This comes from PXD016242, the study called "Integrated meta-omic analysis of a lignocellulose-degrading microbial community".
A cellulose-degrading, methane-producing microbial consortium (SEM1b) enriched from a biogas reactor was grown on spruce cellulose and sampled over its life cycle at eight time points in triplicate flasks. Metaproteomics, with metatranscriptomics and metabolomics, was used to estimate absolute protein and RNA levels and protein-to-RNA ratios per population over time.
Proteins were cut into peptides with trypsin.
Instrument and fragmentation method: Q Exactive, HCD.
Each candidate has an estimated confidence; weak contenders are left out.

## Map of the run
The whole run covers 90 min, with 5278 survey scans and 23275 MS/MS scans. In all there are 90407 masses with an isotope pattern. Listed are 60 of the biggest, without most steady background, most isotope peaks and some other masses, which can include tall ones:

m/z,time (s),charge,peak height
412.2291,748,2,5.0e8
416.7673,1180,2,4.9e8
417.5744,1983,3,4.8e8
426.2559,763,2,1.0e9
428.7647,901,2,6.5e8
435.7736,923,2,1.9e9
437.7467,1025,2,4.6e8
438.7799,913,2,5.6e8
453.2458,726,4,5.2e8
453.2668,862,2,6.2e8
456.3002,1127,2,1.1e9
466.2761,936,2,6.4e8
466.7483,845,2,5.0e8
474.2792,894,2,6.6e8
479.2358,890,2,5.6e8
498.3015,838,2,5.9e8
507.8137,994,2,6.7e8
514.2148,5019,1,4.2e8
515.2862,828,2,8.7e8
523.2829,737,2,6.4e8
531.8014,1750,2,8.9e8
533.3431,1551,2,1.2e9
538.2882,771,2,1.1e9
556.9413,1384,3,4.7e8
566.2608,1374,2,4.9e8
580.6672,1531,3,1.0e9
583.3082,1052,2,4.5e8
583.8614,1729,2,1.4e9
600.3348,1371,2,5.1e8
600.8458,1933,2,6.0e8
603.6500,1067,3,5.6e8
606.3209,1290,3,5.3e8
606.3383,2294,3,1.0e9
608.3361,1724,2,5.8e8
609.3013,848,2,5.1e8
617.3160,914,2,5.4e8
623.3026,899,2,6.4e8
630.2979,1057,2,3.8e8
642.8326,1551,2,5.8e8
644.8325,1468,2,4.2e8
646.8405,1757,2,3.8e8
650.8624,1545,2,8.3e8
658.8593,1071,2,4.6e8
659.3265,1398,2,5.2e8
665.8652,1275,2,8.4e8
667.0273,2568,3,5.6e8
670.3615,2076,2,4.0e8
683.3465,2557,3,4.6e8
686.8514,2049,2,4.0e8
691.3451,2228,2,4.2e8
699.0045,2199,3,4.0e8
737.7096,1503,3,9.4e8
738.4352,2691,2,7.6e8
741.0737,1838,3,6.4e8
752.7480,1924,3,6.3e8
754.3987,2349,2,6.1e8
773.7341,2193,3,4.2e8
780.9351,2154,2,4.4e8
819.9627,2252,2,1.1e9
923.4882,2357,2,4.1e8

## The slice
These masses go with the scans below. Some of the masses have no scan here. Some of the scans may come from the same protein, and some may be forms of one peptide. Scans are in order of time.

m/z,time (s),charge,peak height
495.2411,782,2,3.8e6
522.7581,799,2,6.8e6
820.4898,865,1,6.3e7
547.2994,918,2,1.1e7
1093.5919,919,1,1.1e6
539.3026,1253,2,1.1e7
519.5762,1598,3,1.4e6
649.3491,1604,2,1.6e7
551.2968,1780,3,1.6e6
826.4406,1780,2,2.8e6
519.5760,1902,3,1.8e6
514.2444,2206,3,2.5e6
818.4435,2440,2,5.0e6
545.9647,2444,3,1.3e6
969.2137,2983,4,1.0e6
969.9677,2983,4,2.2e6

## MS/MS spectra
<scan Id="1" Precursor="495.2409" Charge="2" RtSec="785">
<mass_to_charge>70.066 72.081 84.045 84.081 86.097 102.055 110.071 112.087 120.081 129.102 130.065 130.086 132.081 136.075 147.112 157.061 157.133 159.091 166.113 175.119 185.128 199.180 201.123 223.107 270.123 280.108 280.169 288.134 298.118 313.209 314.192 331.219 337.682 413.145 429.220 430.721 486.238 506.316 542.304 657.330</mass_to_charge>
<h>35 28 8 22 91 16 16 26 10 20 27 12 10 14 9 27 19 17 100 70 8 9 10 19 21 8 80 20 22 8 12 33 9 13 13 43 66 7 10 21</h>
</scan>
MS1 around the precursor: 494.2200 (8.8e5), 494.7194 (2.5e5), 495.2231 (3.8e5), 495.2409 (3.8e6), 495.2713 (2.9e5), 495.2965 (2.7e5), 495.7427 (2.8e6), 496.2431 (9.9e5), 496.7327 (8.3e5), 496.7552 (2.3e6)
Explained peaks: 175.119 [y1]; 331.219 [y2]; 280.169 [y4++]; 337.682 [y5++]; 430.721 [y6++]; 313.209 [y2-H2O]; 314.192 [y2-NH3]; 429.220 [y3-NH3]; 542.304 [y4-NH3]; 657.330 [y5-NH3]; 298.118 [b2-H2O]; 413.145 [b3-H2O]; 102.055 [a1]; 288.134 [a2]; 486.238 [precursor-H2O++]; 84.045 [immonium E-H2O]; 86.097 [immonium L/I]; 112.087 [immonium R-NH3]; 159.091 [immonium W]
Top hit: EWDLDRR (0.90)
Protein: Glucose-1-phosphate adenylyltransferase, GlgD subunit (Cthe_3167, A3DK83, Acetivibrio thermocellus)

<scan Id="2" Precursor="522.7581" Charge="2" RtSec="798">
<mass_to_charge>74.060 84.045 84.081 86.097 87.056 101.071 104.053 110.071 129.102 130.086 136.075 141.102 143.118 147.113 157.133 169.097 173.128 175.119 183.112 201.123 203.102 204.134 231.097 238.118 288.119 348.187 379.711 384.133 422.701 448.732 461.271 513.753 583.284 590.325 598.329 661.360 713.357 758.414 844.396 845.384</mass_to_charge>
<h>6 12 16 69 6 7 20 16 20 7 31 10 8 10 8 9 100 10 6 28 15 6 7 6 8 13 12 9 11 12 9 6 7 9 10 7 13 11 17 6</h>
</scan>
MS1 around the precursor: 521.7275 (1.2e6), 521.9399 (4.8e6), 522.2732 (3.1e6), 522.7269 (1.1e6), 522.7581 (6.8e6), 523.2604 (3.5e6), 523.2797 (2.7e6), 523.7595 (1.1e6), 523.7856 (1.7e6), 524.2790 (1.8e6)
Explained peaks: 147.113 [y1]; 204.134 [y2]; 348.187 [y4]; 461.271 [y5]; 598.329 [y6]; 713.357 [y7]; 844.396 [y8]; 422.701 [y8++]; 201.123 [b2]; 129.102 [y1-H2O]; 130.086 [y1-NH3]; 183.112 [b2-H2O]; 173.128 [a2]; 513.753 [precursor-H2O++]; 384.133 [internal MDH]; 84.081 [immonium K-NH3]; 86.097 [immonium L/I]; 104.053 [immonium M]; 110.071 [immonium H]
Top hit: SLMDHLGSGK (0.99)
Protein: Glucose-1-phosphate adenylyltransferase, GlgD subunit (Cthe_3167, A3DK83, Acetivibrio thermocellus)

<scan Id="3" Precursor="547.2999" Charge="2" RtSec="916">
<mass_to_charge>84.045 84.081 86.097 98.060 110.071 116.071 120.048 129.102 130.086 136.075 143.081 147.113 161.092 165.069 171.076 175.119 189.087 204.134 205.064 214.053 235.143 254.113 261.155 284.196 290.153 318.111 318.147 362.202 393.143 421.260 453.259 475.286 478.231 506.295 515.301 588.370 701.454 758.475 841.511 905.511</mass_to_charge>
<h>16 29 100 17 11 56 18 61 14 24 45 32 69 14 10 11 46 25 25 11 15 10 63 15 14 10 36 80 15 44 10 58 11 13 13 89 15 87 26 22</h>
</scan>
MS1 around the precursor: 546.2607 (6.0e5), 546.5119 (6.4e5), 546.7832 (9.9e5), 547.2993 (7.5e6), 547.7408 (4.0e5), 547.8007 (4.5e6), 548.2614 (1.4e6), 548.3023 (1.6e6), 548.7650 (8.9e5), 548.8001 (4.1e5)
Explained peaks: 147.113 [y1]; 204.134 [y2]; 261.155 [y3]; 362.202 [y4]; 475.286 [y5]; 588.370 [y6]; 701.454 [y7]; 758.475 [y8]; 905.511 [y9]; 453.259 [y9++]; 189.087 [b2]; 393.143 [b4]; 129.102 [y1-H2O]; 130.086 [y1-NH3]; 841.511 [y9-CH4SO]; 421.260 [y9-CH4SO++]; 171.076 [b2-H2O]; 318.111 [b3-H2O]; 161.092 [a2]; 515.301 [precursor-CH4SO++]; 205.064 [internal M(+15.99)G]; 284.196 [internal GII]; 318.147 [internal M(+15.99)GI]; 84.081 [immonium K-NH3]; 86.097 [immonium L/I]
Top hit: STM(+15.99)GIILTGGK (0.99)
Protein: Glucose-1-phosphate adenylyltransferase, GlgD subunit (Cthe_3167, A3DK83, Acetivibrio thermocellus)

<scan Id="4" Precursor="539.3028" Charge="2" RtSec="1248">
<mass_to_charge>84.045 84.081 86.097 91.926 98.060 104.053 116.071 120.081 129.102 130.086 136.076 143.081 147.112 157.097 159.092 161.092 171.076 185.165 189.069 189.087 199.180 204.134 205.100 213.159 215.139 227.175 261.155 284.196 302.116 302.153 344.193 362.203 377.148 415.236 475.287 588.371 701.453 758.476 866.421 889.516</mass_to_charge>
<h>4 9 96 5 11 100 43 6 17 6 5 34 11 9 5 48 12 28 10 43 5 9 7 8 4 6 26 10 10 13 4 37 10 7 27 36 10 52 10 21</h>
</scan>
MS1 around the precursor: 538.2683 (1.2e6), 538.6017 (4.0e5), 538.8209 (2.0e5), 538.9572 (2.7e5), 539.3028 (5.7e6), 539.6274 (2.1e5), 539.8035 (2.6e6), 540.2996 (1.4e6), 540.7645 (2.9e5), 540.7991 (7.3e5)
Against scan 3, this peptide measures about 15.99 Da lighter. Shared peaks include that scan's y1, y2, y3, y4, y5, y6, y7 and y8. Moved by the same mass: that scan's b4 to 377.148, y9 to 889.516.
Explained peaks: 147.112 [y1]; 204.134 [y2]; 261.155 [y3]; 362.203 [y4]; 475.287 [y5]; 588.371 [y6]; 701.453 [y7]; 758.476 [y8]; 889.516 [y9]; 189.087 [b2]; 377.148 [b4]; 129.102 [y1-H2O]; 130.086 [y1-NH3]; 344.193 [y4-H2O]; 171.076 [b2-H2O]; 302.116 [b3-H2O]; 161.092 [a2]; 189.069 [internal MG]; 199.180 [internal II-CO]; 215.139 [internal LT]; 227.175 [internal II]; 284.196 [internal GII]; 302.153 [internal MGI]; 415.236 [internal MGII]; 84.081 [immonium K-NH3]; 86.097 [immonium L/I]; 104.053 [immonium M]
Top hit: STMGIILTGGK (0.99)
Protein: Glucose-1-phosphate adenylyltransferase, GlgD subunit (Cthe_3167, A3DK83, Acetivibrio thermocellus)

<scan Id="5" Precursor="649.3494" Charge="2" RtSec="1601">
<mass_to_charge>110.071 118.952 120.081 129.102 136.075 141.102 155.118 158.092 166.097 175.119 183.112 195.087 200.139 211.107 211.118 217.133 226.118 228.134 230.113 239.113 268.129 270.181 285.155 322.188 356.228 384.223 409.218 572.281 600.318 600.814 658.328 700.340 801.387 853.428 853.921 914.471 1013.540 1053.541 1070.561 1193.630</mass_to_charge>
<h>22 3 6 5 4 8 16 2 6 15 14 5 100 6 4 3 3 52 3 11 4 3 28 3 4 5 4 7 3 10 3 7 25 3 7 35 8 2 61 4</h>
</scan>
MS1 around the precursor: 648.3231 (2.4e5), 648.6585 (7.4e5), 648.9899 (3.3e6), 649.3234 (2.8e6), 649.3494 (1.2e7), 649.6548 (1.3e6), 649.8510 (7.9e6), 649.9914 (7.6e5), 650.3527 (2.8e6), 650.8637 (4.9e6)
Explained peaks: 175.119 [y1]; 322.188 [y2]; 409.218 [y3]; 572.281 [y4]; 700.340 [y5]; 801.387 [y6]; 914.471 [y7]; 1013.540 [y8]; 1070.561 [y9]; 228.134 [b2]; 285.155 [b3]; 384.223 [b4]; 158.092 [y1-NH3]; 1053.541 [y9-NH3]; 211.107 [b2-NH3]; 268.129 [b3-NH3]; 200.139 [a2]; 356.228 [a4]; 230.113 [internal TQ]; 270.181 [internal IGV]; 120.081 [immonium F]; 136.075 [immonium Y]
Top hit: NIGVLTQYSFR (0.99)
Protein: Glucose-1-phosphate adenylyltransferase, GlgD subunit (Cthe_3167, A3DK83, Acetivibrio thermocellus)

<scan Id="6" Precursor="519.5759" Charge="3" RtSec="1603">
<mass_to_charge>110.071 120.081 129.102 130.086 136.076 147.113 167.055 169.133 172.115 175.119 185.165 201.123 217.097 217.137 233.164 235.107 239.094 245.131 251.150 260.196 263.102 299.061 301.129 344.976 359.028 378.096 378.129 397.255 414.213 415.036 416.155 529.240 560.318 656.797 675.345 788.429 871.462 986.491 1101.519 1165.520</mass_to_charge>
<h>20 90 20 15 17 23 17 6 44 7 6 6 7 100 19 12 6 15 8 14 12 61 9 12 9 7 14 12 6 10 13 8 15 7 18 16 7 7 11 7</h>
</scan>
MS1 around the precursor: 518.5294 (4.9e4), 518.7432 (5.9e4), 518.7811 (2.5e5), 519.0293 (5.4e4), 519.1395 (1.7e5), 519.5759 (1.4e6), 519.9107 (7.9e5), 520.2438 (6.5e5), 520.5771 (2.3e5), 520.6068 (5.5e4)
Explained peaks: 147.113 [y1]; 260.196 [y2]; 397.255 [y3]; 560.318 [y4]; 675.345 [y5]; 788.429 [y6]; 1165.520 [y9]; 656.797 [y10++]; 245.131 [b2]; 129.102 [y1-H2O]; 130.086 [y1-NH3]; 871.462 [y7-CH4SO]; 986.491 [y8-CH4SO]; 1101.519 [y9-CH4SO]; 217.137 [a2]; 235.107 [internal FD-CO]; 251.150 [internal HI]; 263.102 [internal FD]; 301.129 [internal YH]; 378.096 [internal DDM(+15.99)]; 378.129 [internal FDD]; 414.213 [internal YHI]; 416.155 [internal DYH]; 529.240 [internal LDYH]; 110.071 [immonium H]; 120.081 [immonium F]; 136.076 [immonium Y]
Top hit: MLFDDM(+15.99)LDYHIK (0.99)
Protein: Glucose-1-phosphate adenylyltransferase, GlgD subunit (Cthe_3167, A3DK83, Acetivibrio thermocellus)

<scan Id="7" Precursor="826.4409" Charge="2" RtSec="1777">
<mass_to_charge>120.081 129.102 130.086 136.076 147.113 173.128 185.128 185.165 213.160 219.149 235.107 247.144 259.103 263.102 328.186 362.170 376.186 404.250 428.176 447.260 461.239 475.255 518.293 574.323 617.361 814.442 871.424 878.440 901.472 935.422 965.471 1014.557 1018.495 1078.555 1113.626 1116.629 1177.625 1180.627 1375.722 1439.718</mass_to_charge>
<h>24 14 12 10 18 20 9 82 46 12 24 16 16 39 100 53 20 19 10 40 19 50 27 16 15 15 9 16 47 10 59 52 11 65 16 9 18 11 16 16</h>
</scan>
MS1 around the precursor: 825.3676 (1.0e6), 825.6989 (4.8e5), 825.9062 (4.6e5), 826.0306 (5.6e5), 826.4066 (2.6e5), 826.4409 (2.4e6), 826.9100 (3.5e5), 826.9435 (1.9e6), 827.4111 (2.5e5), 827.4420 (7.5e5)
Explained peaks: 147.113 [y1]; 404.250 [y4]; 518.293 [y5]; 617.361 [y6]; 878.440 [y8]; 965.471 [y9]; 1078.555 [y10]; 1177.625 [y11]; 1439.718 [y13]; 213.160 [b2]; 328.186 [b3]; 475.255 [b4]; 574.323 [b5]; 129.102 [y1-H2O]; 130.086 [y1-NH3]; 814.442 [y8-CH4SO]; 901.472 [y9-CH4SO]; 1014.557 [y10-CH4SO]; 1113.626 [y11-CH4SO]; 1375.722 [y13-CH4SO]; 1018.495 [b9-NH3]; 185.165 [a2]; 447.260 [a4]; 219.149 [internal FV-CO]; 235.107 [internal DF-CO]; 247.144 [internal FV]; 259.103 [internal NSG]; 263.102 [internal DF]; 362.170 [internal DFV]; 376.186 [internal IDF]; 120.081 [immonium F]
Top hit: VIDFVLSNM(+15.99)VNSGIK (0.99)
Protein: Glucose-1-phosphate adenylyltransferase, GlgD subunit (Cthe_3167, A3DK83, Acetivibrio thermocellus)

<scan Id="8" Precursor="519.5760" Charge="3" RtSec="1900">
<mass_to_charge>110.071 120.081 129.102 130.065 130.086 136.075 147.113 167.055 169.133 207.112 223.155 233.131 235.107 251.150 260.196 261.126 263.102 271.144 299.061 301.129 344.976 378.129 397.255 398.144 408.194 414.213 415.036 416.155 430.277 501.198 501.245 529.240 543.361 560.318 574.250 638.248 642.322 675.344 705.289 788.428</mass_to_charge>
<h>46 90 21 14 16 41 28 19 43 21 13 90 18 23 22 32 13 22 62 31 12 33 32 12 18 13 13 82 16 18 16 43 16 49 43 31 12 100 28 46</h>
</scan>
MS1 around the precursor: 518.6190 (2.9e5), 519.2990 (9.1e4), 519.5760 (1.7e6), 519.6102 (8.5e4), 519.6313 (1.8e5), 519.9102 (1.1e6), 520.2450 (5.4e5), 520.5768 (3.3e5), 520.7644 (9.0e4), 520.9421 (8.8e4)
The same precursor as scan 6, but 5 min later. A modification may sit on another residue here, which would move the fragments between the two sites. Shared peaks include that scan's y1, y2, y3, y4, y5 and y6.
Explained peaks: 147.113 [y1]; 260.196 [y2]; 397.255 [y3]; 560.318 [y4]; 675.344 [y5]; 788.428 [y6]; 261.126 [b2]; 408.194 [b3]; 638.248 [b5]; 129.102 [y1-H2O]; 130.086 [y1-NH3]; 574.250 [b5-CH4SO]; 705.289 [b6-CH4SO]; 233.131 [a2]; 223.155 [internal HI-CO]; 235.107 [internal FD-CO]; 251.150 [internal HI]; 263.102 [internal FD]; 301.129 [internal YH]; 378.129 [internal FDD]; 414.213 [internal YHI]; 416.155 [internal DYH]; 529.240 [internal LDYH]; 110.071 [immonium H]; 120.081 [immonium F]; 136.075 [immonium Y]
Top hit: M(+15.99)LFDDMLDYHIK (0.99)
Protein: Glucose-1-phosphate adenylyltransferase, GlgD subunit (Cthe_3167, A3DK83, Acetivibrio thermocellus)

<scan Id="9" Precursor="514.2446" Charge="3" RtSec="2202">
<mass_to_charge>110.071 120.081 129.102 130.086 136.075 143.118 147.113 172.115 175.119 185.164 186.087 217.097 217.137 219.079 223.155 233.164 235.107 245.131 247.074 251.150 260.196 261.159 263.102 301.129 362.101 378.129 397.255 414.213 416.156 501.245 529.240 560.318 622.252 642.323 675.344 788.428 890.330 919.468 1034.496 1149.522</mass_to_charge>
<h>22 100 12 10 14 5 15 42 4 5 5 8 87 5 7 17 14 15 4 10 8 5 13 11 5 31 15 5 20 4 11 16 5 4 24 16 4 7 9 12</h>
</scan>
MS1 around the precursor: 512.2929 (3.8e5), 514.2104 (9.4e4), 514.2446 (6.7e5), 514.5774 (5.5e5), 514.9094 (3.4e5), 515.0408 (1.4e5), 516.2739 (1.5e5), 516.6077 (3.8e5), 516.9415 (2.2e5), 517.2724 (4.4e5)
Compared with scan 6, the neutral mass is about 15.99 Da lighter. Shared peaks include scan 6's b2, y1, y2, y3, y4, y5 and y6. Moved by the same mass: scan 6's y9 to 1149.522.
Explained peaks: 147.113 [y1]; 260.196 [y2]; 397.255 [y3]; 560.318 [y4]; 675.344 [y5]; 788.428 [y6]; 919.468 [y7]; 1034.496 [y8]; 1149.522 [y9]; 245.131 [b2]; 622.252 [b5]; 129.102 [y1-H2O]; 130.086 [y1-NH3]; 217.137 [a2]; 219.079 [internal DM-CO]; 223.155 [internal HI-CO]; 233.164 [internal LF-CO]; 235.107 [internal FD-CO]; 247.074 [internal DM]; 251.150 [internal HI]; 261.159 [internal LF]; 263.102 [internal FD]; 301.129 [internal YH]; 362.101 [internal DDM]; 378.129 [internal FDD]; 414.213 [internal YHI]; 416.156 [internal DYH]; 529.240 [internal LDYH]; 110.071 [immonium H]; 120.081 [immonium F]; 136.075 [immonium Y]
Top hit: MLFDDMLDYHIK (0.99)
Protein: Glucose-1-phosphate adenylyltransferase, GlgD subunit (Cthe_3167, A3DK83, Acetivibrio thermocellus)

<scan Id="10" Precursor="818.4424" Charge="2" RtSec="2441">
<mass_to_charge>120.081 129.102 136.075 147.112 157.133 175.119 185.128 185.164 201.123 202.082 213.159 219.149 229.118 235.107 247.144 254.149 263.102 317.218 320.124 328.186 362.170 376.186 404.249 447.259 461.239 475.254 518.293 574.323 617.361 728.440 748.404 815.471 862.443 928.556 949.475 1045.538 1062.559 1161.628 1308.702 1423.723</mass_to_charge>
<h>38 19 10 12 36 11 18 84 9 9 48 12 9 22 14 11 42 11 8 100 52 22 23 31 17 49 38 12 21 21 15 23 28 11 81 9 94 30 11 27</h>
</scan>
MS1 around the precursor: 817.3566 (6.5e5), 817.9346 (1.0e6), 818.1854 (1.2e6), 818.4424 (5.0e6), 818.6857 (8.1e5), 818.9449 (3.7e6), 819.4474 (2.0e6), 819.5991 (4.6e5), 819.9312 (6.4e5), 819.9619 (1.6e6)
Compared with scan 7, the neutral mass is about 16.00 Da lighter. Shared peaks include that scan's b2, b3, b4, b5, y1, y4, y5 and y6. Shifted by that mass: scan 7's y8 to 862.443, y9 to 949.475, y10 to 1062.559, y11 to 1161.628, y13 to 1423.723.
Explained peaks: 147.112 [y1]; 317.218 [y3]; 404.249 [y4]; 518.293 [y5]; 617.361 [y6]; 748.404 [y7]; 862.443 [y8]; 949.475 [y9]; 1062.559 [y10]; 1161.628 [y11]; 1308.702 [y12]; 1423.723 [y13]; 213.159 [b2]; 328.186 [b3]; 475.254 [b4]; 574.323 [b5]; 129.102 [y1-H2O]; 1045.538 [y10-NH3]; 185.164 [a2]; 447.259 [a4]; 201.123 [internal LS]; 202.082 [internal SN]; 219.149 [internal FV-CO]; 229.118 [internal ID]; 235.107 [internal DF-CO]; 247.144 [internal FV]; 263.102 [internal DF]; 362.170 [internal DFV]; 376.186 [internal IDF]; 120.081 [immonium F]
Top hit: VIDFVLSNMVNSGIK (0.99)
Protein: Glucose-1-phosphate adenylyltransferase, GlgD subunit (Cthe_3167, A3DK83, Acetivibrio thermocellus)

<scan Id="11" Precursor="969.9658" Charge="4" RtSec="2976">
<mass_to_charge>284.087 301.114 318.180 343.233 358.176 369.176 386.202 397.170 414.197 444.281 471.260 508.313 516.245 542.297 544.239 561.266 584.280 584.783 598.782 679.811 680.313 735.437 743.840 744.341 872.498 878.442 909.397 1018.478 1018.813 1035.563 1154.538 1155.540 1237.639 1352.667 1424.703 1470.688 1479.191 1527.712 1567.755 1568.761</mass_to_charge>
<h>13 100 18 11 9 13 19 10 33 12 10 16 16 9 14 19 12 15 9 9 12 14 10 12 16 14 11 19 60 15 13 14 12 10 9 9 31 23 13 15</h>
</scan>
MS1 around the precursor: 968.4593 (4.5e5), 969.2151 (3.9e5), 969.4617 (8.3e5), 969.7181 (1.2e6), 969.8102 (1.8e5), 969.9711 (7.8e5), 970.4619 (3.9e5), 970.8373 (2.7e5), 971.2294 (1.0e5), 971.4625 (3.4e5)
Explained peaks: 508.313 [y4]; 735.437 [y6]; 872.498 [y7]; 1035.563 [y8]; 1237.639 [y10]; 1352.667 [y11]; 1567.755 [y14]; 1018.478 [y27+++]; 301.114 [b3]; 414.197 [b4]; 561.266 [b5]; 1154.538 [y20-H2O++]; 284.087 [b3-NH3]; 397.170 [b4-NH3]; 544.239 [b5-NH3]; 386.202 [a4]; 318.180 [internal GLF]; 358.176 [internal PPY]; 471.260 [internal PPYL]; 542.297 [internal PPYLA]; 1018.813 [y27+++ 13C]; 1568.761 [y14 13C]
Top hit: NEGLFIFPPYLAGEHSGWYQGSADAMYHNITFLK picked at isotope +3 (0.55) / NEGLFIFPPYLAGEHSGWYQ(+0.98)GSADAMYHNITFLK picked at isotope +2 (0.35)
Deamidation and a 13C precursor both add about 1 Da.
Protein: Glucose-1-phosphate adenylyltransferase, GlgD subunit (Cthe_3167, A3DK83, Acetivibrio thermocellus)

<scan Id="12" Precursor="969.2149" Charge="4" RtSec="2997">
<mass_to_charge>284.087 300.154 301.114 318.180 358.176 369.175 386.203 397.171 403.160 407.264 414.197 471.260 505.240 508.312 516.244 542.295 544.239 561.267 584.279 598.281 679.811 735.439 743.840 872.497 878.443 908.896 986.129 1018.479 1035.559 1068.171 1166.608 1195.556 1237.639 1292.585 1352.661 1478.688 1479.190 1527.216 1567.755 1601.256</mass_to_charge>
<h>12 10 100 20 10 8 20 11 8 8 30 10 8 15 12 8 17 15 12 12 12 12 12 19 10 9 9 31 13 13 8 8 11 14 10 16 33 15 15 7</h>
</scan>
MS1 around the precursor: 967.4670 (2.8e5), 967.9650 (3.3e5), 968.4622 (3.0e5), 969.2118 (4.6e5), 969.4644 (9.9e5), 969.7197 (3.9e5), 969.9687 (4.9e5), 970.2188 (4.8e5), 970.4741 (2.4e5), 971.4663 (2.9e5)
Explained peaks: 407.264 [y3]; 508.312 [y4]; 735.439 [y6]; 872.497 [y7]; 1035.559 [y8]; 1166.608 [y9]; 1237.639 [y10]; 1352.661 [y11]; 1567.755 [y14]; 1478.688 [y26++]; 986.129 [y26+++]; 1527.216 [y27++]; 1018.479 [y27+++]; 301.114 [b3]; 414.197 [b4]; 561.267 [b5]; 284.087 [b3-NH3]; 397.171 [b4-NH3]; 544.239 [b5-NH3]; 386.203 [a4]; 300.154 [internal EGL]; 318.180 [internal GLF]; 358.176 [internal PPY]; 471.260 [internal PPYL]; 505.240 [internal FPPY]; 542.295 [internal PPYLA]; 1479.190 [y26++ 13C]
Top hit: NEGLFIFPPYLAGEHSGWYQGSADAMYHNITFLK (0.90)
Protein: Glucose-1-phosphate adenylyltransferase, GlgD subunit (Cthe_3167, A3DK83, Acetivibrio thermocellus)

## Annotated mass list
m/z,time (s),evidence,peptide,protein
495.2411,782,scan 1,EWDLDRR,"Glucose-1-phosphate adenylyltransferase, GlgD subunit (A3DK83)"
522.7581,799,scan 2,SLMDHLGSGK,"Glucose-1-phosphate adenylyltransferase, GlgD subunit (A3DK83)"
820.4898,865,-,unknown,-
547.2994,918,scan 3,STM(+15.99)GIILTGGK,"Glucose-1-phosphate adenylyltransferase, GlgD subunit (A3DK83)"
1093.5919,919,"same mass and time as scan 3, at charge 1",STM(+15.99)GIILTGGK,"Glucose-1-phosphate adenylyltransferase, GlgD subunit (A3DK83)"
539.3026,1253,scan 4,STMGIILTGGK,"Glucose-1-phosphate adenylyltransferase, GlgD subunit (A3DK83)"
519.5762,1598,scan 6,MLFDDM(+15.99)LDYHIK,"Glucose-1-phosphate adenylyltransferase, GlgD subunit (A3DK83)"
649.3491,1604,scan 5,NIGVLTQYSFR,"Glucose-1-phosphate adenylyltransferase, GlgD subunit (A3DK83)"
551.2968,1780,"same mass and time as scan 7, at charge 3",VIDFVLSNM(+15.99)VNSGIK,"Glucose-1-phosphate adenylyltransferase, GlgD subunit (A3DK83)"
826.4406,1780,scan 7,VIDFVLSNM(+15.99)VNSGIK,"Glucose-1-phosphate adenylyltransferase, GlgD subunit (A3DK83)"
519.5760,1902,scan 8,M(+15.99)LFDDMLDYHIK,"Glucose-1-phosphate adenylyltransferase, GlgD subunit (A3DK83)"
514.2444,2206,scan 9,MLFDDMLDYHIK,"Glucose-1-phosphate adenylyltransferase, GlgD subunit (A3DK83)"
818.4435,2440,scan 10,VIDFVLSNMVNSGIK,"Glucose-1-phosphate adenylyltransferase, GlgD subunit (A3DK83)"
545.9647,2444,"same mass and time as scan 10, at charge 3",VIDFVLSNMVNSGIK,"Glucose-1-phosphate adenylyltransferase, GlgD subunit (A3DK83)"
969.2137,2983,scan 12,NEGLFIFPPYLAGEHSGWYQGSADAMYHNITFLK,"Glucose-1-phosphate adenylyltransferase, GlgD subunit (A3DK83)"
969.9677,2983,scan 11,NEGLFIFPPYLAGEHSGWYQGSADAMYHNITFLK picked at isotope +3 (uncertain),"Glucose-1-phosphate adenylyltransferase, GlgD subunit (A3DK83)"

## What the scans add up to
- Scans 1, 2, 3, 4, 5, 6, 7, 8, 9, 10, 11 and 12: 7 peptides of Glucose-1-phosphate adenylyltransferase, GlgD subunit (Cthe_3167, A3DK83, Acetivibrio thermocellus). These scans cover residues 3-13, 37-113 and 131-142 of its 373 residues.